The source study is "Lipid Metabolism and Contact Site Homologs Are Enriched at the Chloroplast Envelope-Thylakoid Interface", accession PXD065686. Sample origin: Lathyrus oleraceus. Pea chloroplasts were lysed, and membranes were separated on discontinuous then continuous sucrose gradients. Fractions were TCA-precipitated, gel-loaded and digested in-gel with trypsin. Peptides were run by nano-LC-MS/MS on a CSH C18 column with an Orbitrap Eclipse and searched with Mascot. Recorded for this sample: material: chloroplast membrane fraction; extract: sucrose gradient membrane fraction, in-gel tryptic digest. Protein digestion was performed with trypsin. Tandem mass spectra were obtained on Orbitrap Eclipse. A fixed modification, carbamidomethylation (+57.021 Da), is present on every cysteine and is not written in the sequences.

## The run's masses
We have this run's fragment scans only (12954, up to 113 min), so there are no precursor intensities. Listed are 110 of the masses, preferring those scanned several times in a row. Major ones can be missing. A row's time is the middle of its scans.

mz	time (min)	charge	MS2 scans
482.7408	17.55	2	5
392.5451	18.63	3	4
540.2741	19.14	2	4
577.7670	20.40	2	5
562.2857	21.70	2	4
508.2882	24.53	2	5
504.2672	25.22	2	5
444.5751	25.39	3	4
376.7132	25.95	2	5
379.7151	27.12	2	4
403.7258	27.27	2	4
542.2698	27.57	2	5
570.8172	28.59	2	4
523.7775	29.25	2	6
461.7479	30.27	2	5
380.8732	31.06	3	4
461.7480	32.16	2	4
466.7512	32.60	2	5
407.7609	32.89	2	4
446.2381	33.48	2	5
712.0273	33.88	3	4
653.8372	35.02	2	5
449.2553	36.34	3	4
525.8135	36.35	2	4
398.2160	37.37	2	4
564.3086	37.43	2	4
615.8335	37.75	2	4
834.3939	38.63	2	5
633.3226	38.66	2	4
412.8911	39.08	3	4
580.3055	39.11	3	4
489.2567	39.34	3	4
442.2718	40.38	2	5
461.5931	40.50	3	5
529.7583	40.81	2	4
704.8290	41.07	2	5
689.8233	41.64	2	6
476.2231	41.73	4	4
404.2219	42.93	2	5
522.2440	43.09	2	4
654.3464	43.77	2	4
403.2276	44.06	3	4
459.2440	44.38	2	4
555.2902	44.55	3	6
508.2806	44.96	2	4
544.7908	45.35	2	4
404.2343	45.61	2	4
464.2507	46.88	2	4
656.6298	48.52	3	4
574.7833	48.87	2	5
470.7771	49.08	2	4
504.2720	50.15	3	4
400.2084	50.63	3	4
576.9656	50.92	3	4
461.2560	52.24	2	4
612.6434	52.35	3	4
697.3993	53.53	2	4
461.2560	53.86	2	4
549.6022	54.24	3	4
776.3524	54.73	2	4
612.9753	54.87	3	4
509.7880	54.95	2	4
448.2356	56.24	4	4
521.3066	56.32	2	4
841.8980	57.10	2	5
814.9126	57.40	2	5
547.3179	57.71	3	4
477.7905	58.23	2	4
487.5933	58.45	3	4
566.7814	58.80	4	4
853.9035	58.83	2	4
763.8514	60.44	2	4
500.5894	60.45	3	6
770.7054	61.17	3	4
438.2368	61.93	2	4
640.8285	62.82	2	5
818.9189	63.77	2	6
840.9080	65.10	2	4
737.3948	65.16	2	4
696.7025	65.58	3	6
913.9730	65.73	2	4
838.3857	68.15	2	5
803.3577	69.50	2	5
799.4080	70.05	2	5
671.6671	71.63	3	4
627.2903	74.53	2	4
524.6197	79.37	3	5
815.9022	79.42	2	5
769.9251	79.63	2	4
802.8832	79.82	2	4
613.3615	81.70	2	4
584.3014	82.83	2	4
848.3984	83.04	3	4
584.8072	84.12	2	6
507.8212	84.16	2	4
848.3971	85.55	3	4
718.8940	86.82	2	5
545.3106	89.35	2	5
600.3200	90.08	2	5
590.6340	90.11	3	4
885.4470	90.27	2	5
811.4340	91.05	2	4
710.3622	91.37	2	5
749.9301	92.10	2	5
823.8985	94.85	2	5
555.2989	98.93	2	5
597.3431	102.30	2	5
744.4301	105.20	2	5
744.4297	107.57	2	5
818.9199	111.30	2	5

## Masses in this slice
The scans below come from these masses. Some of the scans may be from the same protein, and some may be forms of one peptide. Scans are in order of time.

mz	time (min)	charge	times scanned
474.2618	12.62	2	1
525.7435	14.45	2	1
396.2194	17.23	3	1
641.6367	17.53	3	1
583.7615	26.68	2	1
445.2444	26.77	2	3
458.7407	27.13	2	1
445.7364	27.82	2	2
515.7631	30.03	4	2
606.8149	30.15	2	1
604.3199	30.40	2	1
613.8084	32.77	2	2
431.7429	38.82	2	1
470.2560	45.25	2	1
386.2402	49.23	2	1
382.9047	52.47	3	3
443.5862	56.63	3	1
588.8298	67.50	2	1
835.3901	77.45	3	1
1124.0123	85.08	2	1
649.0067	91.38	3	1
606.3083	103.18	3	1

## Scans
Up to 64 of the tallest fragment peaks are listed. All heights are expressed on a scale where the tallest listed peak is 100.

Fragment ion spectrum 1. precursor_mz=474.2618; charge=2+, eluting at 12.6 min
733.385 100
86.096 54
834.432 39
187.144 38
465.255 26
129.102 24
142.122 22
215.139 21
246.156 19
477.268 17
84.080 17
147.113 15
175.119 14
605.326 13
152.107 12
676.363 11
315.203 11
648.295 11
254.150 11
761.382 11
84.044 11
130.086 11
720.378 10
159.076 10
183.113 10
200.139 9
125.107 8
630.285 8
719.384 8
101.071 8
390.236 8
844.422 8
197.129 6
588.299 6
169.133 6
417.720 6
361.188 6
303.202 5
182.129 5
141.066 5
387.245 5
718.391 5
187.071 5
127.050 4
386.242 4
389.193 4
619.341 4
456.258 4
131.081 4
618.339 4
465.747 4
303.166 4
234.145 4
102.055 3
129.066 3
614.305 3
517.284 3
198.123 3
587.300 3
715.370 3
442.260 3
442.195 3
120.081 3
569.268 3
Interpretation: LTGAQSSGVK - 0.99
From: Cis-prenyltransferase (KIW84_033875, A0A9D4XXT6)
Peak assignments: {"immonium Q-NH3": 84.044, "immonium K-NH3": 84.080, "immonium L/I": 86.096, "immonium Q": 101.071, "internal-GA": 129.066, "y1-H2O": 129.102, "y1-NH3": 130.086, "internal-TG-CO": 131.081, "internal-TG-H2O": 141.066, "y1": 147.113, "internal-TG": 159.076, "a2": 187.144, "b2-H2O": 197.129, "b2": 215.139, "b3-H2O": 254.150, "y6(2+)": 303.166, "y3": 303.202, "y4": 390.236, "y9(2+)": 417.720, "prec-H2O(2+)": 465.255, "prec-NH3(2+)": 465.747, "y5": 477.268, "y6-NH3": 588.299, "y6": 605.326, "y7": 676.363, "y8-H2O": 715.370, "y8": 733.385, "y9": 834.432}

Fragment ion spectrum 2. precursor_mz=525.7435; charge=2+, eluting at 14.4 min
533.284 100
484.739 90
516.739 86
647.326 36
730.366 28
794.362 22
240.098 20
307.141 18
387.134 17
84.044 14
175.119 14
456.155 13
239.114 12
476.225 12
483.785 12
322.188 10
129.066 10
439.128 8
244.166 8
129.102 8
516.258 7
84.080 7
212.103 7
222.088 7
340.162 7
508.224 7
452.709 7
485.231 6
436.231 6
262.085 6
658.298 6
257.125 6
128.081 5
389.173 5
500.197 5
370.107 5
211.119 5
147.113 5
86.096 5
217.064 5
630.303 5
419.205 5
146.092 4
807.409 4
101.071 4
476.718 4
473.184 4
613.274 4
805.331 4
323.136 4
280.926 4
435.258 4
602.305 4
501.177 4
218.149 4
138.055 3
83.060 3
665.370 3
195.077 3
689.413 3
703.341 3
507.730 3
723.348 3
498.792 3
Interpretation: QQM[Oxidation]NPNFR - 0.99
From: DNA-directed RNA polymerase subunit beta'' (rpoC2, D5MAK5)
Peak assignments: {"immonium Q-NH3": 84.044, "a1": 101.071, "y1": 175.119, "internal-NP": 212.103, "b2-H2O": 239.114, "b2-NH3": 240.098, "b2": 257.125, "internal-M[Oxidation]N": 262.085, "y2": 322.188, "b3-CH4SO": 340.162, "b3-NH3": 387.134, "y6-NH3(2+)": 389.173, "y3-NH3": 419.205, "y3": 436.231, "internal-M[Oxidation]NPN": 473.184, "b4-H2O": 500.197, "b4-NH3": 501.177, "y4-NH3": 516.258, "prec-H2O(2+)": 516.739, "y4": 533.284, "y5-NH3": 630.303, "y5": 647.326, "y6-CH4SO": 730.366, "y6": 794.362}

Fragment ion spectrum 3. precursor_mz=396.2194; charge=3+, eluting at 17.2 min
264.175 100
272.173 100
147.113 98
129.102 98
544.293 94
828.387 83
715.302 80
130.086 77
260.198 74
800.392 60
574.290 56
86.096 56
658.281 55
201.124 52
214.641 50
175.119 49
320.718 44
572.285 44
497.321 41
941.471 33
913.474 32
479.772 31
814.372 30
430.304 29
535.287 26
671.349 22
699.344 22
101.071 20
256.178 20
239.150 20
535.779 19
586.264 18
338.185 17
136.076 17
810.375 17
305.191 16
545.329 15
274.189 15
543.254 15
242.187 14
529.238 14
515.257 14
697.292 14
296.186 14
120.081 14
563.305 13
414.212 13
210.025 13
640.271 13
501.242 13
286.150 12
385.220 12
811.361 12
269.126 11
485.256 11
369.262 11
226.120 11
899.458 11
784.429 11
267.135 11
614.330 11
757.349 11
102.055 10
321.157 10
Interpretation: VERQEDGILK - 0.99
From: Large ribosomal subunit protein uL6c (KIW84_012907, A0A9D5GXB0)
Peak assignments: {"immonium L/I": 86.096, "immonium Q": 101.071, "immonium E": 102.055, "y1-H2O": 129.102, "y1-NH3": 130.086, "y1": 147.113, "a2": 201.124, "y2-H2O": 242.187, "y2": 260.198, "b3": 385.220, "internal-ERQ": 414.212, "y4": 430.304, "y8(2+)": 479.772, "internal-RQED": 529.238, "y9-H2O(2+)": 535.287, "y9-NH3(2+)": 535.779, "internal-ERQE": 543.254, "y9(2+)": 544.293, "y5": 545.329, "b6": 757.349, "y7-H2O": 784.429, "b7": 814.372}

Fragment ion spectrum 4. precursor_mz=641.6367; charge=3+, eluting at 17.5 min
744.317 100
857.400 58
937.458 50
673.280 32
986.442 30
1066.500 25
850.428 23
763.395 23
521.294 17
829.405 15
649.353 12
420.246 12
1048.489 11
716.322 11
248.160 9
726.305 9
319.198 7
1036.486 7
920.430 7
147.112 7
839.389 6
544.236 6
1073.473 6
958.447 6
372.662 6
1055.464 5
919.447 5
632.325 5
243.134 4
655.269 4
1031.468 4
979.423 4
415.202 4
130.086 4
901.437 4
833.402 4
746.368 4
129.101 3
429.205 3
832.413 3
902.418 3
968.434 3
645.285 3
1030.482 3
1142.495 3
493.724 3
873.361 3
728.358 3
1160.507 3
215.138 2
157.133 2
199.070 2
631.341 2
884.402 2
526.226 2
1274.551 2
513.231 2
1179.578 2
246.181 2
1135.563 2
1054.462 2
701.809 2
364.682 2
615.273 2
Interpretation: EREEEALESSNQTTATK - 0.99
From: Cis-prenyltransferase (KIW84_033875, A0A9D4XXT6)
Peak assignments: {"y1-H2O": 129.101, "y1-NH3": 130.086, "y1": 147.112, "internal-LE-CO": 215.138, "internal-LE": 243.134, "y2": 248.160, "y3": 319.198, "b6(2+)": 372.662, "y4": 420.246, "b7(2+)": 429.205, "b8(2+)": 493.724, "y5": 521.294, "b4-H2O": 526.226, "b4": 544.236, "y6-H2O": 631.341, "y6-NH3": 632.325, "a5": 645.285, "y6": 649.353, "b5-H2O": 655.269, "b5": 673.280, "b12(2+)": 701.809, "a6": 716.322, "b6-H2O": 726.305, "b6": 744.317, "y7-NH3": 746.368, "y7": 763.395, "a7": 829.405, "y8-H2O": 832.413, "y8-NH3": 833.402, "b7-H2O": 839.389, "y8": 850.428, "b7": 857.400, "y9-H2O": 919.447, "y9-NH3": 920.430, "y9": 937.458, "a8": 958.447, "b8-H2O": 968.434, "b8": 986.442, "y10-H2O": 1048.489, "b9-H2O": 1055.464, "y10": 1066.500, "b9": 1073.473, "b10-H2O": 1142.495, "b10": 1160.507, "y11": 1179.578, "b11": 1274.551}

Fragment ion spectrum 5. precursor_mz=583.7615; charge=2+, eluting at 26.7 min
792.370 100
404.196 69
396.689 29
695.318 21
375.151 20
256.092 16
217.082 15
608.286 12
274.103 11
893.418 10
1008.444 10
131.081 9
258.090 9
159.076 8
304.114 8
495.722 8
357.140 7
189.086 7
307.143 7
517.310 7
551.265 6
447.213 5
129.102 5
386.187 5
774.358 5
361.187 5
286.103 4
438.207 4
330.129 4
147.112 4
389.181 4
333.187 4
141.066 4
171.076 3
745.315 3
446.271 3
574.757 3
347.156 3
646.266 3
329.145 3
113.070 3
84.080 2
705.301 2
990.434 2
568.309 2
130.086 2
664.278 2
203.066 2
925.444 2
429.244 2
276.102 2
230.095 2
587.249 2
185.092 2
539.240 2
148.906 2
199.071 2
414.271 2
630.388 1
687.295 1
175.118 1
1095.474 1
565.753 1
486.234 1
Interpretation: ASDTPSGFPCK - 0.99
From: Germin-like protein (KIW84_045737, A0A9D4XNZ2)
Peak assignments: {"immonium K-NH3": 84.080, "y1-H2O": 129.102, "y1-NH3": 130.086, "a2": 131.081, "b2-H2O": 141.066, "y1": 147.112, "b2": 159.076, "internal-PS": 185.092, "internal-DT-CO": 189.086, "internal-DT-H2O": 199.071, "internal-SD": 203.066, "internal-DT": 217.082, "internal-PC-CO": 230.095, "b3-H2O": 256.092, "internal-PC": 258.090, "b3": 274.103, "internal-SDT-H2O": 286.103, "internal-SDT": 304.114, "y2": 307.143, "a4": 347.156, "b4-H2O": 357.140, "b4": 375.151, "y3-H2O": 386.187, "internal-PSGF": 389.181, "y7(2+)": 396.689, "y3": 404.196, "y8-H2O(2+)": 438.207, "y8(2+)": 447.213, "internal-PSGFP": 486.234, "y9-H2O(2+)": 495.722, "y10-H2O(2+)": 539.240, "y4": 551.265, "prec-H2O(2+)": 574.757, "y5": 608.286, "internal-PSGFPC": 646.266, "y6": 695.318, "b8-H2O": 745.315, "y7-H2O": 774.358, "y7": 792.370, "y8": 893.418, "y9-H2O": 990.434, "y9": 1008.444, "y10": 1095.474}

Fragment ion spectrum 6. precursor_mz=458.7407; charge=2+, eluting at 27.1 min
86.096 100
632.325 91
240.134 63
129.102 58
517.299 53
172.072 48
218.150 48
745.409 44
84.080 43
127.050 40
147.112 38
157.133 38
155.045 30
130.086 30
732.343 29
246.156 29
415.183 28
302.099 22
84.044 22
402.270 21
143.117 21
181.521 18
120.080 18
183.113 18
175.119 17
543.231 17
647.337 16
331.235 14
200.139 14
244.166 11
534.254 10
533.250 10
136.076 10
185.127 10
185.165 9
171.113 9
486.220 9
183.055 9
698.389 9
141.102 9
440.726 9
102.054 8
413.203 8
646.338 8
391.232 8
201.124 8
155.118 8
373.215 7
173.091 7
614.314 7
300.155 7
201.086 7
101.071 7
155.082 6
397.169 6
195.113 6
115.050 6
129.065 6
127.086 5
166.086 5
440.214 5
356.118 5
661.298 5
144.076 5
Interpretation: GNIDDALAK - 0.99
From: Prokaryotic-type class I peptide chain release factors domain-containing protein (KIW84_042112, A0A9D5AS68)
Peak assignments: {"immonium K-NH3": 84.080, "immonium L/I": 86.096, "y1-H2O": 129.102, "y1-NH3": 130.086, "a2": 144.076, "y1": 147.112, "b2-NH3": 155.045, "internal-AL-CO": 157.133, "b2": 172.072, "internal-AL": 185.127, "y2-H2O": 200.139, "y2-NH3": 201.124, "y2": 218.150, "internal-DAL": 300.155, "internal-DDA": 302.099, "y3": 331.235, "y4": 402.270, "internal-IDDA": 415.183, "y5": 517.299, "y6-H2O": 614.314, "y6": 632.325, "y7": 745.409}

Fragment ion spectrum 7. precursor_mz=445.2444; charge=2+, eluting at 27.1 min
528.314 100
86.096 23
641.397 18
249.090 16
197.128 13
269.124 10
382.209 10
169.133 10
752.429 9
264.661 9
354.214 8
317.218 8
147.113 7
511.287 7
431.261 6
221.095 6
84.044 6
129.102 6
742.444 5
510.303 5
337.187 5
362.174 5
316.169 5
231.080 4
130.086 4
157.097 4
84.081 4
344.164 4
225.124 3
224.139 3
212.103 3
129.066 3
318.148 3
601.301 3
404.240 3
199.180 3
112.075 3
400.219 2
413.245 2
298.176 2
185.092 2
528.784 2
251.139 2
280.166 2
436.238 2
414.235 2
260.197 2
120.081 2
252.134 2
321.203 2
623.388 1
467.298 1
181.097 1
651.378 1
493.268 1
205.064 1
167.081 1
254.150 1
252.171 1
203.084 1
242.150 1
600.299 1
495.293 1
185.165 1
Interpretation: M[Oxidation]TIPNGLK - 0.99
From: Large ribosomal subunit protein uL6c (KIW84_012907, A0A9D5GXB0)
Peak assignments: {"immonium K-NH3": 84.081, "immonium L/I": 86.096, "y1-H2O": 129.102, "y1-NH3": 130.086, "y1": 147.113, "b2-CH4SO": 185.092, "internal-PN": 212.103, "a2": 221.095, "b2-H2O": 231.080, "b2": 249.090, "y2": 260.197, "y5(2+)": 264.661, "internal-PNG": 269.124, "b3-CH4SO": 298.176, "y3": 317.218, "y6(2+)": 321.203, "b3-H2O": 344.164, "b3": 362.174, "internal-IPNG": 382.209, "prec-CH4SO(2+)": 413.245, "y4-NH3": 414.235, "y4": 431.261, "prec-H2O(2+)": 436.238, "y5-NH3": 511.287, "y5": 528.314, "y6": 641.397, "y7": 742.444}

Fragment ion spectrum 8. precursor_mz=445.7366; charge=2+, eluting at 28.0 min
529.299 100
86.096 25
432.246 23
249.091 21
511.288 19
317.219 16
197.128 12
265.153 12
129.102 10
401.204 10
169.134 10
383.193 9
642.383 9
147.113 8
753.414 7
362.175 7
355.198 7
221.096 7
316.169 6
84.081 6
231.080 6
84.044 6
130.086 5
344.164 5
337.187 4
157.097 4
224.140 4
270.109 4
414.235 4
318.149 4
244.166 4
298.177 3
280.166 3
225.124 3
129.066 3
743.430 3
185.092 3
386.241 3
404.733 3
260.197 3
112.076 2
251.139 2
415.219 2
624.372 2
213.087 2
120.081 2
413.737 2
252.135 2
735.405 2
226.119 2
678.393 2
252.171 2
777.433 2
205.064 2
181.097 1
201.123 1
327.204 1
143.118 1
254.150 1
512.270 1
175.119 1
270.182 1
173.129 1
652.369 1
Compared with scan 7, this peptide measures about 0.98 Da heavier. The peaks in common include scan 7's b2, b3, y1, y2 and y3. Moved by the same mass, divided by the ion's charge: scan 7's y4 to 432.246, y5 to 529.299, y5(2+) to 265.153, y6 to 642.383, y7 to 743.430.
Interpretation: M[Oxidation]TIPN[Deamidated]GLK - 0.99
From: Large ribosomal subunit protein uL6c (KIW84_012907, A0A9D5GXB0)
Peak assignments: {"immonium K-NH3": 84.081, "immonium L/I": 86.096, "y1-H2O": 129.102, "y1-NH3": 130.086, "y1": 147.113, "b2-CH4SO": 185.092, "internal-PN[Deamidated]": 213.087, "a2": 221.096, "b2-H2O": 231.080, "b2": 249.091, "y2": 260.197, "y5(2+)": 265.153, "internal-PN[Deamidated]G": 270.109, "b3-CH4SO": 298.177, "y3": 317.219, "b3-H2O": 344.164, "b3": 362.175, "internal-IPN[Deamidated]G": 383.193, "prec-CH4SO(2+)": 413.737, "y4-H2O": 414.235, "y4-NH3": 415.219, "y4": 432.246, "y5-NH3": 512.270, "y5": 529.299, "y6": 642.383, "y7": 743.430}

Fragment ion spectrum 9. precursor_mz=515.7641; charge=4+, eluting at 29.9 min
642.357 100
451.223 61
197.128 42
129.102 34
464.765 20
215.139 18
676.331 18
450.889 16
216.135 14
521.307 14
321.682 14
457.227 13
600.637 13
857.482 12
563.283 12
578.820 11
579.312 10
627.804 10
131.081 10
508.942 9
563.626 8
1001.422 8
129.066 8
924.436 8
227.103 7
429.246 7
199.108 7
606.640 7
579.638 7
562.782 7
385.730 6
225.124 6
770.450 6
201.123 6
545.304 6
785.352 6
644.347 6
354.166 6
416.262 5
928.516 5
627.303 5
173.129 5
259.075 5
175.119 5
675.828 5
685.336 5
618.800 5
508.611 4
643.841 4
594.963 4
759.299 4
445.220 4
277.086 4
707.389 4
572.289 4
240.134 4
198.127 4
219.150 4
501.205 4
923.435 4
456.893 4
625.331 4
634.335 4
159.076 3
Interpretation: EIEM[Oxidation]QKEDLASKPEQIR - 0.99
From: Elongation factor Ts, mitochondrial (EFTS, A0A9D4YQ80)
Peak assignments: {"internal-AS-CO": 131.081, "internal-AS": 159.076, "y1": 175.119, "internal-PE-CO": 199.108, "a2": 215.139, "internal-SK": 216.135, "b2-H2O": 225.124, "internal-PE": 227.103, "internal-EM[Oxidation]-H2O": 259.075, "internal-EM[Oxidation]": 277.086, "y5(2+)": 321.682, "b3-H2O": 354.166, "y6(2+)": 385.730, "y3": 416.262, "y7(2+)": 429.246, "y8(2+)": 464.765, "b4-H2O": 501.205, "y9(2+)": 521.307, "y4": 545.304, "y14(3+)": 563.626, "y10(2+)": 578.820, "y15(3+)": 606.640, "y5-NH3": 625.331, "y11-H2O(2+)": 634.335, "y5": 642.357, "y12(2+)": 707.389, "y6": 770.450, "y7": 857.482, "y8": 928.516, "b8-H2O": 1001.422}

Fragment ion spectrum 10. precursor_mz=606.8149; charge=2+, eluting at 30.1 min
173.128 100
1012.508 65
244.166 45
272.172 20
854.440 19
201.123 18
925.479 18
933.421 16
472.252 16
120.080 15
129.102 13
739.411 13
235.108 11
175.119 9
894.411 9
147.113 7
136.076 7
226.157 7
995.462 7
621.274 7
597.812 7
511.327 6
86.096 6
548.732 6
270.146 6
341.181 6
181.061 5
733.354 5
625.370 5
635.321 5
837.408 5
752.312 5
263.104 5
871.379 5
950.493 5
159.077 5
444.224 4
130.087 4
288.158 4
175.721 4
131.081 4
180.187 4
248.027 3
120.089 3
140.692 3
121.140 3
Interpretation: SLSADNNGPIPK - 0.99
From: Prokaryotic-type class I peptide chain release factors domain-containing protein (KIW84_042112, A0A9D5AS68)
Peak assignments: {"immonium L/I": 86.096, "y1-H2O": 129.102, "y1-NH3": 130.087, "internal-SA-CO": 131.081, "y1": 147.113, "internal-SA": 159.077, "a2": 173.128, "b2": 201.123, "y2-H2O": 226.157, "y2": 244.166, "b3-H2O": 270.146, "b3": 288.158, "b4-H2O": 341.181, "y5": 511.327, "prec-H2O(2+)": 597.812, "y6": 625.370, "y7": 739.411, "y8-NH3": 837.408, "y8": 854.440, "y9": 925.479, "y10": 1012.508}

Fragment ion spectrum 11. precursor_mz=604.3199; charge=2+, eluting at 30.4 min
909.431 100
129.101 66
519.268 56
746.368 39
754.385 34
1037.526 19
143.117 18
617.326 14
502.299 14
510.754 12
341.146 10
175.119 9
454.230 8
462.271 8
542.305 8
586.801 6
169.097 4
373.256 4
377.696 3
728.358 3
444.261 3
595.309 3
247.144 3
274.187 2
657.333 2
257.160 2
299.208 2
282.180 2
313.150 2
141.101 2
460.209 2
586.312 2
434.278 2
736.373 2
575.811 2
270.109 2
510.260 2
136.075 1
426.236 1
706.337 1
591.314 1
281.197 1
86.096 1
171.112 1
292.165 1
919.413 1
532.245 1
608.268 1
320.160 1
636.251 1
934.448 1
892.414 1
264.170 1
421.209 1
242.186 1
Interpretation: GIKYEDEVVR - 0.99
From: Large ribosomal subunit protein uL6c (KIW84_012907, A0A9D5GXB0)
Peak assignments: {"immonium L/I": 86.096, "immonium Y": 136.075, "a2": 143.117, "b2": 171.112, "y1": 175.119, "internal-IK": 242.186, "y2-NH3": 257.160, "internal-KY-CO": 264.170, "y2": 274.187, "b3-H2O": 281.197, "b3-NH3": 282.180, "internal-KY": 292.165, "b3": 299.208, "y3": 373.256, "internal-KYE": 421.209, "a4": 434.278, "b4-H2O": 444.261, "b4": 462.271, "y4": 502.299, "y8-H2O(2+)": 510.260, "y8-NH3(2+)": 510.754, "y8(2+)": 519.268, "y9(2+)": 575.811, "b5": 591.314, "prec-H2O(2+)": 595.309, "y5": 617.326, "b6": 706.337, "y6-H2O": 728.358, "y6": 746.368, "y7": 909.431, "b8": 934.448, "y8": 1037.526}

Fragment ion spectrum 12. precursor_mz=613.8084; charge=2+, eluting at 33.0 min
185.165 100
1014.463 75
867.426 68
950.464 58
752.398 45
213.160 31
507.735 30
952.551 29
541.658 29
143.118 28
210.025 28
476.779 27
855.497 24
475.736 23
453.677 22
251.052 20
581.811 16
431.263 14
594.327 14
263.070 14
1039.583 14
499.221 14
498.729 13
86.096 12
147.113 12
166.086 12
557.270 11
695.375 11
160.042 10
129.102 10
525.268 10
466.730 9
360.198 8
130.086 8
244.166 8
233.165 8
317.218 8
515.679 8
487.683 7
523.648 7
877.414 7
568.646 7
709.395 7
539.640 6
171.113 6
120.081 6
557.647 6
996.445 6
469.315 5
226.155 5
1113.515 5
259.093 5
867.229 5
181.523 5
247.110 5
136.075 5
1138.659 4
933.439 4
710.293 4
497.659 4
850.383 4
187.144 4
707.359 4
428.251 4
Interpretation: LVM[Oxidation]DGTYNGIK - 0.99
From: Cytochrome P450 monooxygenase 37 (KIW84_044339, A0A9D5AVA3)
Peak assignments: {"immonium L/I": 86.096, "y1-H2O": 129.102, "y1-NH3": 130.086, "immonium Y": 136.075, "internal-GI-CO": 143.118, "y1": 147.113, "internal-GI": 171.113, "a2": 185.165, "b2": 213.160, "internal-VM[Oxidation]": 247.110, "internal-M[Oxidation]D": 263.070, "y3": 317.218, "b3": 360.198, "y4": 431.263, "y9-CH4SO(2+)": 475.736, "y9-H2O(2+)": 498.729, "y9-NH3(2+)": 499.221, "y9(2+)": 507.735, "y10-CH4SO(2+)": 525.268, "y10(2+)": 557.270, "prec-CH4SO(2+)": 581.811, "y5": 594.327, "y6": 695.375, "y7": 752.398, "y8": 867.426, "y9-CH4SO": 950.464, "y9-H2O": 996.445, "y9": 1014.463, "y10": 1113.515}

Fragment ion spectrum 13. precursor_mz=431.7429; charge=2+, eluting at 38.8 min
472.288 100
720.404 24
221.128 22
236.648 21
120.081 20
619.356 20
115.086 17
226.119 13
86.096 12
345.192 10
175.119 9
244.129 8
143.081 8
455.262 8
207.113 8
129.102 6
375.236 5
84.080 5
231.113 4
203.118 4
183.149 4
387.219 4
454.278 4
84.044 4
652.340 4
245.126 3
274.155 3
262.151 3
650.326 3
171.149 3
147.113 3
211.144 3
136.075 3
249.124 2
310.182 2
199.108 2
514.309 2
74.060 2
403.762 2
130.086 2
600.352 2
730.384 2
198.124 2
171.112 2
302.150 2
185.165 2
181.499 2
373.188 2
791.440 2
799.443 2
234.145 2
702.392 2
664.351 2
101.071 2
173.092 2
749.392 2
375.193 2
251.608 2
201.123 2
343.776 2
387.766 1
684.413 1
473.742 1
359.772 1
Interpretation: AATFPLSR - 0.99
From: ALBINO3-like protein 1 (KIW84_052808, A0A9D4WQV0)
Peak assignments: {"immonium T": 74.060, "immonium L/I": 86.096, "a2": 115.086, "immonium F": 120.081, "b2": 143.081, "internal-AT": 173.092, "y1": 175.119, "internal-PL-CO": 183.149, "internal-LS": 201.123, "internal-PL": 211.144, "internal-TF-CO": 221.128, "b3-H2O": 226.119, "internal-TF-H2O": 231.113, "y4(2+)": 236.648, "b3": 244.129, "y2-NH3": 245.126, "internal-TF": 249.124, "y2": 262.151, "y5(2+)": 310.182, "b4-H2O": 373.188, "y3": 375.236, "y7-H2O(2+)": 387.219, "y4-H2O": 454.278, "y4-NH3": 455.262, "y4": 472.288, "y5": 619.356, "y6-H2O": 702.392, "y6": 720.404, "y7": 791.440}

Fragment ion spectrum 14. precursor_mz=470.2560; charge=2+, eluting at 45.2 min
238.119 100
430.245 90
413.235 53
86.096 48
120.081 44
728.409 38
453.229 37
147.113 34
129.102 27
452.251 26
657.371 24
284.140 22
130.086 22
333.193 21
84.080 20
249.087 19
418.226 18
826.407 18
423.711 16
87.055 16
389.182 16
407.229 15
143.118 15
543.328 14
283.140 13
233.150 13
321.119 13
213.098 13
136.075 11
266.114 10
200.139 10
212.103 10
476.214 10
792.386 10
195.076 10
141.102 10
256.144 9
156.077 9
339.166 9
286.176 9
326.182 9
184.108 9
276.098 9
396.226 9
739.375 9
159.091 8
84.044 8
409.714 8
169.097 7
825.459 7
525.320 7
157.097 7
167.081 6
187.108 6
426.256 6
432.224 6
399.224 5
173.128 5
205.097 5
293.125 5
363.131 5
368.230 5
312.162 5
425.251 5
Interpretation: NPANLPWK - 0.99
From: Glyceraldehyde-3-phosphate dehydrogenase A, chloroplastic (GAPA, P12858)
Peak assignments: {"immonium K-NH3": 84.080, "immonium L/I": 86.096, "a1": 87.055, "y1-H2O": 129.102, "y1-NH3": 130.086, "y1": 147.113, "immonium W": 159.091, "a2": 184.108, "b2-NH3": 195.076, "b2": 212.103, "b3-NH3": 266.114, "b3": 283.140, "y2": 333.193, "internal-PANL": 396.226, "y7(2+)": 413.235, "y3": 430.245, "y4-H2O": 525.320, "y4": 543.328, "y5": 657.371, "y6": 728.409, "y7": 825.459}

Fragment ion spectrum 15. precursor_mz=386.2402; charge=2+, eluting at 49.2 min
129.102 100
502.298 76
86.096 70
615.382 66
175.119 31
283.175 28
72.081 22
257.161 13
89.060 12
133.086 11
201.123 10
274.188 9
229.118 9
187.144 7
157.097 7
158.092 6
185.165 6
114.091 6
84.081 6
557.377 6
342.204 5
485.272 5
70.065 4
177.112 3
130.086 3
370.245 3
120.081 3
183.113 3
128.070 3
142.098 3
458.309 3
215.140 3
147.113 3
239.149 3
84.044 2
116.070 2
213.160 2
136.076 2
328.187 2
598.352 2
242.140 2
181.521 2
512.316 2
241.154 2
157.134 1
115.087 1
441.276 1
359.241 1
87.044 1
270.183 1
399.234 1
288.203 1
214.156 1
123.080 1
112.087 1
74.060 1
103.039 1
Interpretation: unidentified

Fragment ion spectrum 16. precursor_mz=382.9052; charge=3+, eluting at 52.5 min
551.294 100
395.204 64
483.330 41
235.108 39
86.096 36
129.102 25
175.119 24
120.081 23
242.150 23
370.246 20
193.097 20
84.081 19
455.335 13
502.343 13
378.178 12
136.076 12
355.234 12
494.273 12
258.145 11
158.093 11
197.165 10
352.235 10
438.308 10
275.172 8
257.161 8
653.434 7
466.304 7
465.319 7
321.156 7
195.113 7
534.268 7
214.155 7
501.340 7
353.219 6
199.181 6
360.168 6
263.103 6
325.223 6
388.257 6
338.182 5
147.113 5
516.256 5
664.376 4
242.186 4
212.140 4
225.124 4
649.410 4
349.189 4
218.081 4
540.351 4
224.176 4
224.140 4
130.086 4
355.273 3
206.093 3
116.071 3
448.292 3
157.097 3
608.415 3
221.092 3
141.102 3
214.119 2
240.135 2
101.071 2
Interpretation: KLQLIGVGYR - 0.99
From: Large ribosomal subunit protein uL6c (KIW84_012907, A0A9D5GXB0)
Peak assignments: {"immonium K-NH3": 84.081, "immonium L/I": 86.096, "immonium Q": 101.071, "internal-GV-CO": 129.102, "immonium Y": 136.076, "internal-GV": 157.097, "y1-NH3": 158.093, "y1": 175.119, "internal-GY-CO": 193.097, "internal-GVG": 214.119, "internal-LQ-CO": 214.155, "internal-GY": 221.092, "b2-H2O": 224.176, "internal-LQ": 242.150, "b2": 242.186, "y2-NH3": 321.156, "y2": 338.182, "b3-H2O": 352.235, "b3-NH3": 353.219, "internal-LQL": 355.234, "b3": 370.246, "y3-NH3": 378.178, "y3": 395.204, "a4": 455.335, "b4-H2O": 465.319, "b4-NH3": 466.304, "b4": 483.330, "y4": 494.273, "y5-NH3": 534.268, "y5": 551.294, "b6": 653.434, "y6": 664.376}

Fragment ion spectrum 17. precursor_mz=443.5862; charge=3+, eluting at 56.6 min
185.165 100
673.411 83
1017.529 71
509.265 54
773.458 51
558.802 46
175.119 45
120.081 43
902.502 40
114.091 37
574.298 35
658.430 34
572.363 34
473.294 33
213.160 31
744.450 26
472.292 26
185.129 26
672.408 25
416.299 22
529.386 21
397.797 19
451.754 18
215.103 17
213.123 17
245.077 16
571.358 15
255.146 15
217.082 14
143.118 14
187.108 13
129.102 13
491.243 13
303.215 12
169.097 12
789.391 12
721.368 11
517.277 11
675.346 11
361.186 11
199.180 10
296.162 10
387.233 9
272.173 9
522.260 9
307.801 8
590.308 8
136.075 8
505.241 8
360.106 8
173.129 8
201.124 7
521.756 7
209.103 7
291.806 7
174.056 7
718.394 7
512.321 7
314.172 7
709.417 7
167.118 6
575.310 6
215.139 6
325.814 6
Interpretation: VLVDEDEILKR - 0.99
From: Embryo defective 1703 (KIW84_045466, A0A9D4XNW4)
Peak assignments: {"y1": 175.119, "a2": 185.165, "internal-VD-CO": 187.108, "b2": 213.160, "internal-VD": 215.103, "internal-DE-CO": 217.082, "internal-DE": 245.077, "y2": 303.215, "internal-DED": 360.106, "y6(2+)": 387.233, "y3": 416.299, "y7(2+)": 451.754, "y8(2+)": 509.265, "y4": 529.386, "y9(2+)": 558.802, "y5": 658.430, "y6": 773.458, "y7": 902.502, "y8": 1017.529}

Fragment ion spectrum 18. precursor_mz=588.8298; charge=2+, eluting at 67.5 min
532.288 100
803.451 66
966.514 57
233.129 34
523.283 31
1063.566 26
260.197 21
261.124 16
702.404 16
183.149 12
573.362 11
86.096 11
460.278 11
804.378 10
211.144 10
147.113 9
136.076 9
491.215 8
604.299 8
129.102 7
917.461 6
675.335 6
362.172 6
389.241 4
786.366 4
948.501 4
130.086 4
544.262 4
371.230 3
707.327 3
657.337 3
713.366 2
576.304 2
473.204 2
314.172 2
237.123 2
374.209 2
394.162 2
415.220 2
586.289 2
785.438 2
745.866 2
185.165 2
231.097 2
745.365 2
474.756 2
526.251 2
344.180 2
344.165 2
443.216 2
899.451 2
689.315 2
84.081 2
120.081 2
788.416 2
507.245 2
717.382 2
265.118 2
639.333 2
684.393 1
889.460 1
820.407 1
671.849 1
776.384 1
Interpretation: IPYTEIAELK - 0.99
From: Inactive ATP-dependent zinc metalloprotease FTSHI 2 (KIW84_058165, A0A9D5APW6)
Peak assignments: {"immonium K-NH3": 84.081, "immonium L/I": 86.096, "y1-H2O": 129.102, "y1-NH3": 130.086, "immonium Y": 136.076, "y1": 147.113, "a2": 183.149, "b2": 211.144, "internal-TE": 231.097, "internal-PY-CO": 233.129, "internal-YT-CO": 237.123, "y2": 260.197, "internal-PY": 261.124, "internal-YT": 265.118, "internal-EIA": 314.172, "internal-TEI": 344.180, "internal-PYT": 362.172, "y3-H2O": 371.230, "b3": 374.209, "y3": 389.241, "internal-YTE": 394.162, "internal-TEIA": 415.220, "internal-EIAE": 443.216, "y4": 460.278, "y8-H2O(2+)": 474.756, "internal-PYTE": 491.215, "internal-YTEI": 507.245, "y9-H2O(2+)": 523.283, "y9(2+)": 532.288, "y5": 573.362, "a5": 576.304, "b5-H2O": 586.289, "b5": 604.299, "internal-PYTEIA": 675.335, "y6-H2O": 684.393, "y6": 702.404, "b6": 717.382, "y7-H2O": 785.438, "b7": 788.416, "y7": 803.451, "b8-H2O": 899.451, "b8": 917.461, "y8-H2O": 948.501, "y8": 966.514, "y9": 1063.566}

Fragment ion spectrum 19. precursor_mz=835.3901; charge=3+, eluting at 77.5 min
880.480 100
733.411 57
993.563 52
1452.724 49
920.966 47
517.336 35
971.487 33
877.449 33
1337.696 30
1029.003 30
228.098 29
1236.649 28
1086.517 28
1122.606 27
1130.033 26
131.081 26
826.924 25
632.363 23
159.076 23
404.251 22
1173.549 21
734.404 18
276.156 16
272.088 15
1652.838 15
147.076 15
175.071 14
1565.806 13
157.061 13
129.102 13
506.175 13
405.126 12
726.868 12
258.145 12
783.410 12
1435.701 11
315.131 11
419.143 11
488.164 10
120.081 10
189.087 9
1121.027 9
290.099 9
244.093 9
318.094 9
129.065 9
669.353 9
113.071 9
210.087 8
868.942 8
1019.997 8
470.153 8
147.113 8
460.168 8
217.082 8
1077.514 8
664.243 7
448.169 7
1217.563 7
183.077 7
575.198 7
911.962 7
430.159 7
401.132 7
Interpretation: ASSSDDTSTSLDTNELFTDLKEK - 0.99
From: Cyanobacterial aminoacyl-tRNA synthetase CAAD domain-containing protein (KIW84_030197, A0A9D4XMP0)
Peak assignments: {"immonium F": 120.081, "y1-H2O": 129.102, "a2": 131.081, "internal-SS-CO": 147.076, "y1": 147.113, "internal-SS-H2O": 157.061, "b2": 159.076, "internal-SS": 175.071, "internal-TS": 189.087, "internal-DT": 217.082, "b3-H2O": 228.098, "internal-NE": 244.093, "y2-H2O": 258.145, "internal-SSD-H2O": 272.088, "y2": 276.156, "internal-SSD": 290.099, "b4-H2O": 315.131, "internal-SDD": 318.094, "y3": 404.251, "internal-SSDD": 405.126, "internal-SDDT": 419.143, "b5-H2O": 430.159, "b5": 448.169, "internal-DTNE": 460.168, "y4": 517.336, "y5": 632.363, "b7": 664.243, "y11(2+)": 669.353, "y12(2+)": 726.868, "y6": 733.411, "y13(2+)": 783.410, "y14(2+)": 826.924, "y15-NH3(2+)": 868.942, "y15(2+)": 877.449, "y7": 880.480, "y16-H2O(2+)": 911.962, "y16(2+)": 920.966, "y17(2+)": 971.487, "y8": 993.563, "y18-H2O(2+)": 1019.997, "y18(2+)": 1029.003, "y19-H2O(2+)": 1077.514, "y19(2+)": 1086.517, "y20-H2O(2+)": 1121.027, "y9": 1122.606, "y20(2+)": 1130.033, "y21(2+)": 1173.549, "y10": 1236.649, "y11": 1337.696, "y12-NH3": 1435.701, "y12": 1452.724, "y13": 1565.806, "y14": 1652.838}

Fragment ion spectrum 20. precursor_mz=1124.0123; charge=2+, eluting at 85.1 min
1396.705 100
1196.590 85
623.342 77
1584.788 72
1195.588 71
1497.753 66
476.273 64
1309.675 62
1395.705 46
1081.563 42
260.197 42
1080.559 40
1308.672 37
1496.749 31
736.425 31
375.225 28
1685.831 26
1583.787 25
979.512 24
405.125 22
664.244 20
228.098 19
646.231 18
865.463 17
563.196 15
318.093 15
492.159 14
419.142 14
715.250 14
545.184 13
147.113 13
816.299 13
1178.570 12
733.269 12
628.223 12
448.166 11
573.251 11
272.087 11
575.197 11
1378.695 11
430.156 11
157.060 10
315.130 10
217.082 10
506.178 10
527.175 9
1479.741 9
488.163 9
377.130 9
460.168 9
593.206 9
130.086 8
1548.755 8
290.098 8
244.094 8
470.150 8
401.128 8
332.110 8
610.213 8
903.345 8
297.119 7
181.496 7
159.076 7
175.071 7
Against scan 19, this peptide measures about 257.14 Da lighter. The peaks in common include that scan's b2, b5, b7 and y1. Moved by the same mass: scan 19's y4 to 260.197 (y2 here), y5 to 375.225 (y3 here), y6 to 476.273 (y4 here), y7 to 623.342 (y5 here), y8 to 736.425 (y6 here).
Interpretation: ASSSDDTSTSLDTNELFTDLK - 0.99
From: Cyanobacterial aminoacyl-tRNA synthetase CAAD domain-containing protein (KIW84_030197, A0A9D4XMP0)
Peak assignments: {"y1-NH3": 130.086, "y1": 147.113, "internal-SS-H2O": 157.060, "b2": 159.076, "internal-SS": 175.071, "internal-DT": 217.082, "b3-H2O": 228.098, "internal-NE": 244.094, "y2": 260.197, "internal-SSD-H2O": 272.087, "internal-SSD": 290.098, "b4-H2O": 315.130, "internal-SDD": 318.093, "internal-DDT": 332.110, "y3": 375.225, "internal-SSSD": 377.130, "internal-SSDD": 405.125, "internal-SDDT": 419.142, "b5-H2O": 430.156, "b5": 448.166, "internal-DTNE": 460.168, "y4": 476.273, "b6-H2O": 545.184, "b6": 563.196, "y5": 623.342, "b7-H2O": 646.231, "b7": 664.244, "b8-H2O": 733.269, "y6": 736.425, "y7": 865.463, "y8": 979.512, "y9": 1080.559, "y9 iso1": 1081.563, "y10-NH3": 1178.570, "y10": 1195.588, "y10 iso1": 1196.590, "y11": 1308.672, "y12": 1395.705, "y13": 1496.749, "y14": 1583.787}

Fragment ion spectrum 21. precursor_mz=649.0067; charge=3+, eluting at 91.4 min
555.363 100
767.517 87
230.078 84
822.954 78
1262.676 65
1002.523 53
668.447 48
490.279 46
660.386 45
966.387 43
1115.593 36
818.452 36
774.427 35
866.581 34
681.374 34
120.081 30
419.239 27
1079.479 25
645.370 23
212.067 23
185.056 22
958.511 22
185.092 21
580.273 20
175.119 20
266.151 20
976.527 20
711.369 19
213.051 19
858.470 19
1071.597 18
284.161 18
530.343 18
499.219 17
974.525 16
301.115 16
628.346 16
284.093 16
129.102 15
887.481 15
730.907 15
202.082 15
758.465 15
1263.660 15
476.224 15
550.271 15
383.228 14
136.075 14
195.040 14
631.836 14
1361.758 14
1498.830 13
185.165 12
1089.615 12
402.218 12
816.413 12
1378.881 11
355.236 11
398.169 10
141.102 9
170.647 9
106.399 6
Interpretation: DNAPSVVFIDELDAVGRK - 0.99
From: Inactive ATP-dependent zinc metalloprotease FTSHI 2 (KIW84_058165, A0A9D5APW6)
Peak assignments: {"immonium F": 120.081, "y1-H2O": 129.102, "internal-PS": 185.092, "a2": 202.082, "b2-H2O": 212.067, "b2-NH3": 213.051, "b2": 230.078, "internal-PSV-H2O": 266.151, "internal-PSV": 284.161, "b3": 301.115, "internal-PSVV": 383.228, "b4": 398.169, "y5": 530.343, "y6-NH3": 628.346, "y11(2+)": 631.836, "y6": 645.370, "y12(2+)": 681.374, "y13(2+)": 730.907, "y14(2+)": 774.427, "y15(2+)": 822.954, "y16(2+)": 858.470, "y9": 1002.523, "y10": 1115.593, "y11": 1262.676, "y12": 1361.758}
Likely also present: DPNATVIM[Oxidation]LGTGTGIAPFR (3+, m/z 649.67): y1 175.119, y3 419.239, y4 490.279, b5 499.219, y6 660.386, b7 711.369, y8 818.452, y10 976.527

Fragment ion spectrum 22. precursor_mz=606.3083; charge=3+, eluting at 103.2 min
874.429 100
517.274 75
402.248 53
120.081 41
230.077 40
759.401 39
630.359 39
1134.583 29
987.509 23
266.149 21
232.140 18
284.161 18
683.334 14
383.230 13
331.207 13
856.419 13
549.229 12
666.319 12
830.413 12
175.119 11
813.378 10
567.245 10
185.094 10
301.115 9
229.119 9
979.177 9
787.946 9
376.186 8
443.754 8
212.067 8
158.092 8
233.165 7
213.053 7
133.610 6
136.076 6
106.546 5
Compared with scan 21, this peptide measures about 128.10 Da lighter. Shared peaks include scan 21's b2 and b3. Shifted by that mass: scan 21's y5 to 402.248 (y4 here), y6 to 517.274 (y5 here), y9 to 874.429 (y8 here), y10 to 987.509 (y9 here), y11 to 1134.583 (y10 here).
Interpretation: DNAPSVVFIDELDAVGR - 0.99
From: Inactive ATP-dependent zinc metalloprotease FTSHI 2 (KIW84_058165, A0A9D5APW6)
Peak assignments: {"immonium F": 120.081, "y1-NH3": 158.092, "y1": 175.119, "internal-PS": 185.094, "b2-H2O": 212.067, "b2-NH3": 213.053, "internal-ID": 229.119, "b2": 230.077, "y2": 232.140, "internal-PSV-H2O": 266.149, "internal-PSV": 284.161, "b3": 301.115, "y3": 331.207, "internal-FID": 376.186, "internal-PSVV": 383.230, "y4": 402.248, "y5": 517.274, "b6-NH3": 567.245, "y6": 630.359, "b7-NH3": 666.319, "b7": 683.334, "y7": 759.401, "b8-NH3": 813.378, "b8": 830.413, "y8-H2O": 856.419, "y8": 874.429, "y9": 987.509, "y10": 1134.583}

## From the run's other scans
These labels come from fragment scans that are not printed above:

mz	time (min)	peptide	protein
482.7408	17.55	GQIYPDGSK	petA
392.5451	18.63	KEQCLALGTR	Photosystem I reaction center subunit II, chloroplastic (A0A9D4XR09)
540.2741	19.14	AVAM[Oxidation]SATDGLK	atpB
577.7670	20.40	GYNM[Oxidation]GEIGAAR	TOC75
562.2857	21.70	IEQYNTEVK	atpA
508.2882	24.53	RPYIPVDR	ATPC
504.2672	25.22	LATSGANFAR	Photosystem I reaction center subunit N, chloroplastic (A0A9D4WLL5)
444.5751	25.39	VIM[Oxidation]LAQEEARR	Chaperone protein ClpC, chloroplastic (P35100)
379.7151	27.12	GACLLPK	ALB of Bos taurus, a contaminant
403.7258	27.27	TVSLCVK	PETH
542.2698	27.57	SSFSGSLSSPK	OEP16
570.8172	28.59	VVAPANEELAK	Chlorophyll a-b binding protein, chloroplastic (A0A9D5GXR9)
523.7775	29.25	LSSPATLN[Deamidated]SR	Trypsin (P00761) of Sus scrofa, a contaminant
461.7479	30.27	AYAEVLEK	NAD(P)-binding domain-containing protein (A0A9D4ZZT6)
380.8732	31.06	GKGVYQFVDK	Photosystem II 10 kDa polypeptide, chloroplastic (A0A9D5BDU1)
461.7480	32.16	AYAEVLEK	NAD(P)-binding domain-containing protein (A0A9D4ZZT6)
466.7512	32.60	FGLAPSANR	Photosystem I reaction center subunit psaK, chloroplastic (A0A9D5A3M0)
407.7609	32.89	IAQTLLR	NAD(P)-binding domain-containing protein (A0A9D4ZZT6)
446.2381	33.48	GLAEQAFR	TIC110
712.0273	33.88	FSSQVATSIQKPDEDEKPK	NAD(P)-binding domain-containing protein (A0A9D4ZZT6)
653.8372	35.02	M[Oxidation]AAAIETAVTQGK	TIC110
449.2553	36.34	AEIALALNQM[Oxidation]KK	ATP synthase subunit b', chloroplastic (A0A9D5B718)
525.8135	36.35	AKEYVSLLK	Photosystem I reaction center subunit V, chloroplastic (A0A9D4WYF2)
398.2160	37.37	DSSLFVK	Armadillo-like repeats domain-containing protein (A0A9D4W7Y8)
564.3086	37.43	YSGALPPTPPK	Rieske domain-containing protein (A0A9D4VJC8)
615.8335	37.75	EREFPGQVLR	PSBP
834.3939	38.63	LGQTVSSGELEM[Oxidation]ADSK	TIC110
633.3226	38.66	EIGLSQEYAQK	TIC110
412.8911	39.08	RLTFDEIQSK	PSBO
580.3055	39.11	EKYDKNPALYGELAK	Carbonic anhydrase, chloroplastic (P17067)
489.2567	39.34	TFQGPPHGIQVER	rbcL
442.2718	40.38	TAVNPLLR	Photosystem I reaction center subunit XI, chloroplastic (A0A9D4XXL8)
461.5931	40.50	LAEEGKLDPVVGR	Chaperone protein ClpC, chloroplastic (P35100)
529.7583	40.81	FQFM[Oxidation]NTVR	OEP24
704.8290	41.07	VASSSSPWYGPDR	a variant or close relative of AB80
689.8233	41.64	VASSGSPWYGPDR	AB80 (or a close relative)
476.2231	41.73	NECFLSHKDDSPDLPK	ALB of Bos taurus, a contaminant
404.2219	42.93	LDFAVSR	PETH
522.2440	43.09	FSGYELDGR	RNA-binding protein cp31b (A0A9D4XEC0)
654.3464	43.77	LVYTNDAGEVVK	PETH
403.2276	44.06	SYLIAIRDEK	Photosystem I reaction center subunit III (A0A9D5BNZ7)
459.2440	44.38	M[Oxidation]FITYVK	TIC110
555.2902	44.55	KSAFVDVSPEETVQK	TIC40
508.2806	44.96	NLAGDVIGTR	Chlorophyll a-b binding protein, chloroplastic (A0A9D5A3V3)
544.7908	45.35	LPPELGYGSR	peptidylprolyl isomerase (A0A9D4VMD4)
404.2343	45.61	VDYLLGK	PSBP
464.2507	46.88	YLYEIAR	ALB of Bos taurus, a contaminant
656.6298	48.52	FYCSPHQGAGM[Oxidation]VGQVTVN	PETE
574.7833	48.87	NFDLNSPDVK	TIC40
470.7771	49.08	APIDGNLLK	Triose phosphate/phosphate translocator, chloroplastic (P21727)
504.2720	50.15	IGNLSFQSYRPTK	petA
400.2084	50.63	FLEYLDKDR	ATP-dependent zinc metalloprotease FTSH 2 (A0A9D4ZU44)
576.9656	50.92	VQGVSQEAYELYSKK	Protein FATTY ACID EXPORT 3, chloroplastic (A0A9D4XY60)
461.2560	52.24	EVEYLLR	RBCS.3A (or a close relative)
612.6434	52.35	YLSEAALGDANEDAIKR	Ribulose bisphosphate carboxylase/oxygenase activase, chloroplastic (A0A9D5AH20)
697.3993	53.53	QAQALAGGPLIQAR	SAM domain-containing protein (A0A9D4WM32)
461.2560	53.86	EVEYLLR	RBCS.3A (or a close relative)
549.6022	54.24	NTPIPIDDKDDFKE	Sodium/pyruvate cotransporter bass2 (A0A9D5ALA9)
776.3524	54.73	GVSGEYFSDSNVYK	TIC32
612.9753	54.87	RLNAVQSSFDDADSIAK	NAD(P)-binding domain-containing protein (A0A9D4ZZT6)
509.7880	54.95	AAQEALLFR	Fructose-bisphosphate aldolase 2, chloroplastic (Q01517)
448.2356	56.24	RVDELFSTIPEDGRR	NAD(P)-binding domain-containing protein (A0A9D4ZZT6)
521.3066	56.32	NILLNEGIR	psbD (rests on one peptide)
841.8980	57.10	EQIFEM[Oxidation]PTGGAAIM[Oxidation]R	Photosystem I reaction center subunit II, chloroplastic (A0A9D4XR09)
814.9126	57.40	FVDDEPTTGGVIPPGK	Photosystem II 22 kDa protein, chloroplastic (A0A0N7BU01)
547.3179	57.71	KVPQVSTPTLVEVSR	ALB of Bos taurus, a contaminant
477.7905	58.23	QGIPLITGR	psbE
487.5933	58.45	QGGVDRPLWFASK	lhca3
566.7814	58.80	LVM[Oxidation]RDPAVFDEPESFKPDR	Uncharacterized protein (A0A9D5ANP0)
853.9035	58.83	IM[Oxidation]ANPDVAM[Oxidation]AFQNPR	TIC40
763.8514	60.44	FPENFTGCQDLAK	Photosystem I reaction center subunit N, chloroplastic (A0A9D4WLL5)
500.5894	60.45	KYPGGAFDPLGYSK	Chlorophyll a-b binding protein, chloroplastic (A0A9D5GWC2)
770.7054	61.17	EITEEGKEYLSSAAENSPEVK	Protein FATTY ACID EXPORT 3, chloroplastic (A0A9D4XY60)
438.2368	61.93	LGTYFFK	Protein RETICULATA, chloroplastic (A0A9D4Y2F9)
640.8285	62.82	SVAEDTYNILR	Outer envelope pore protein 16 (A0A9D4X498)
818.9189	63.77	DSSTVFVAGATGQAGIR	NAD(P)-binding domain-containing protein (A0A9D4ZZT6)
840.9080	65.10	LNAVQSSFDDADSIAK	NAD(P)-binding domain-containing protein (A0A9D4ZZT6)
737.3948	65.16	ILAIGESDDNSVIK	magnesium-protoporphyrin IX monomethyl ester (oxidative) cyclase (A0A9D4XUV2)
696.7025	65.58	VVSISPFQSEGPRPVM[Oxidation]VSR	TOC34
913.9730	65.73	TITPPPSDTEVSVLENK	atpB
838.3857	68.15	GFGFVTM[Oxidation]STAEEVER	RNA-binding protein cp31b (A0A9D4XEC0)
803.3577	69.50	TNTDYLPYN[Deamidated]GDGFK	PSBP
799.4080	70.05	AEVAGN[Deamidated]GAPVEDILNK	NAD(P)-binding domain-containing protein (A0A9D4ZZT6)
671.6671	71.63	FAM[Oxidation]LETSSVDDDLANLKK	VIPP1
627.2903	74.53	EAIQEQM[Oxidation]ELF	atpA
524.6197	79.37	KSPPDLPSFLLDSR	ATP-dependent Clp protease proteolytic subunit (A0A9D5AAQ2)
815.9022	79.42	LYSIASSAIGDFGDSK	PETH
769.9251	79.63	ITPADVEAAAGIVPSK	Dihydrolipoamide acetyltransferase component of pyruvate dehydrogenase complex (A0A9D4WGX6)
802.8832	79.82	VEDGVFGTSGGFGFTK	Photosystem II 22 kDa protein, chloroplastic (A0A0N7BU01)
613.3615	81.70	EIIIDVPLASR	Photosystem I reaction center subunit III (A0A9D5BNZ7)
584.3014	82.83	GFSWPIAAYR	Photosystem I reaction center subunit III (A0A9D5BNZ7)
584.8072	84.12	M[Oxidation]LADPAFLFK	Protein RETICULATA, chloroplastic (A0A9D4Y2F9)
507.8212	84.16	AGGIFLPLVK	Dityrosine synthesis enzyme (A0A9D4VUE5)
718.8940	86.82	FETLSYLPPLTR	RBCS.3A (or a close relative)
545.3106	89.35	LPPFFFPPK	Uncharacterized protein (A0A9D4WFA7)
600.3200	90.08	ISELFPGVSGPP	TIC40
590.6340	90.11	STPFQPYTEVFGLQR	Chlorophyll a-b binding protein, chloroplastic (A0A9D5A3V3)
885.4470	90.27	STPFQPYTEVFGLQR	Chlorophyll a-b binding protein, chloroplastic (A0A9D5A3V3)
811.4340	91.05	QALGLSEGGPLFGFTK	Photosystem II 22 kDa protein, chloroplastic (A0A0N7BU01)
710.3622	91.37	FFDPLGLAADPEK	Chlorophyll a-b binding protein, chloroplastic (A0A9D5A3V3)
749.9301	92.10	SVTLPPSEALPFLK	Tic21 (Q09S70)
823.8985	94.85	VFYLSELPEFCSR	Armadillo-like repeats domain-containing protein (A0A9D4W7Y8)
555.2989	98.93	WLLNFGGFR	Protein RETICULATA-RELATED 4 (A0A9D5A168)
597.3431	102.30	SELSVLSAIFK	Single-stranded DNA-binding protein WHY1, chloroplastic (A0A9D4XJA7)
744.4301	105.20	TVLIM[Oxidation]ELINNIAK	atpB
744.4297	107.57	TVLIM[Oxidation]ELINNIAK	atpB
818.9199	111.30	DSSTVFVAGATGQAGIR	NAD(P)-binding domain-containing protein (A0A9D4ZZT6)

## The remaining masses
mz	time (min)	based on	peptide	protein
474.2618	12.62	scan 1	LTGAQSSGVK	Cis-prenyltransferase (A0A9D4XXT6)
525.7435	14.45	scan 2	QQM[Oxidation]NPNFR	rpoC2
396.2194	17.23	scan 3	VERQEDGILK	Large ribosomal subunit protein uL6c (A0A9D5GXB0)
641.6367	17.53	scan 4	EREEEALESSNQTTATK	Cis-prenyltransferase (A0A9D4XXT6)
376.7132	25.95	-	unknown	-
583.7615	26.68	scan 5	ASDTPSGFPCK	Germin-like protein (A0A9D4XNZ2)
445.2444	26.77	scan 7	M[Oxidation]TIPNGLK	Large ribosomal subunit protein uL6c (A0A9D5GXB0)
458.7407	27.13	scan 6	GNIDDALAK	Prokaryotic-type class I peptide chain release factors domain-containing protein (A0A9D5AS68)
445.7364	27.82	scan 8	M[Oxidation]TIPN[Deamidated]GLK	Large ribosomal subunit protein uL6c (A0A9D5GXB0)
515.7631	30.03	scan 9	EIEM[Oxidation]QKEDLASKPEQIR	EFTS
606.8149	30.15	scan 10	SLSADNNGPIPK	Prokaryotic-type class I peptide chain release factors domain-containing protein (A0A9D5AS68)
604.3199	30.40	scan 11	GIKYEDEVVR	Large ribosomal subunit protein uL6c (A0A9D5GXB0)
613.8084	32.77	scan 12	LVM[Oxidation]DGTYNGIK	Cytochrome P450 monooxygenase 37 (A0A9D5AVA3)
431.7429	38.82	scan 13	AATFPLSR	ALBINO3-like protein 1 (A0A9D4WQV0)
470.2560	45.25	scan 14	NPANLPWK	GAPA
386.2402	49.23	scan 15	unknown	-
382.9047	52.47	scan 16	KLQLIGVGYR	Large ribosomal subunit protein uL6c (A0A9D5GXB0)
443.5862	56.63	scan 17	VLVDEDEILKR	Embryo defective 1703 (A0A9D4XNW4)
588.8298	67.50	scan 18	IPYTEIAELK	Inactive ATP-dependent zinc metalloprotease FTSHI 2 (A0A9D5APW6)
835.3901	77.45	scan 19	ASSSDDTSTSLDTNELFTDLKEK	Cyanobacterial aminoacyl-tRNA synthetase CAAD domain-containing protein (A0A9D4XMP0)
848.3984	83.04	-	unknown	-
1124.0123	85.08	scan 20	ASSSDDTSTSLDTNELFTDLK	Cyanobacterial aminoacyl-tRNA synthetase CAAD domain-containing protein (A0A9D4XMP0)
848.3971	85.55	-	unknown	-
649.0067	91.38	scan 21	DNAPSVVFIDELDAVGRK	Inactive ATP-dependent zinc metalloprotease FTSHI 2 (A0A9D5APW6)
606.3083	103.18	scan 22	DNAPSVVFIDELDAVGR	Inactive ATP-dependent zinc metalloprotease FTSHI 2 (A0A9D5APW6)

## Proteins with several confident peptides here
- Scans 1 and 4: 2 peptides of Cis-prenyltransferase (KIW84_033875, A0A9D4XXT6). These scans cover residues 254-263 and 279-295 of its 295 residues.
- Scans 3, 7, 8, 11 and 16: 4 peptides of Large ribosomal subunit protein uL6c (KIW84_012907, A0A9D5GXB0). These scans cover residues 109-118, 153-162, 182-189 and 228-237 of its 247 residues.
- Scans 6 and 10: 2 peptides of Prokaryotic-type class I peptide chain release factors domain-containing protein (KIW84_042112, A0A9D5AS68). These scans cover residues 85-96 and 170-178 of its 233 residues.
- Scans 18, 21 and 22: 3 peptides of Inactive ATP-dependent zinc metalloprotease FTSHI 2 (KIW84_058165, A0A9D5APW6). These scans cover residues 123-132 and 515-532 of its 888 residues.
- Scans 19 and 20: 2 peptides of Cyanobacterial aminoacyl-tRNA synthetase CAAD domain-containing protein (KIW84_030197, A0A9D4XMP0). These scans cover residues 105-127 of its 208 residues.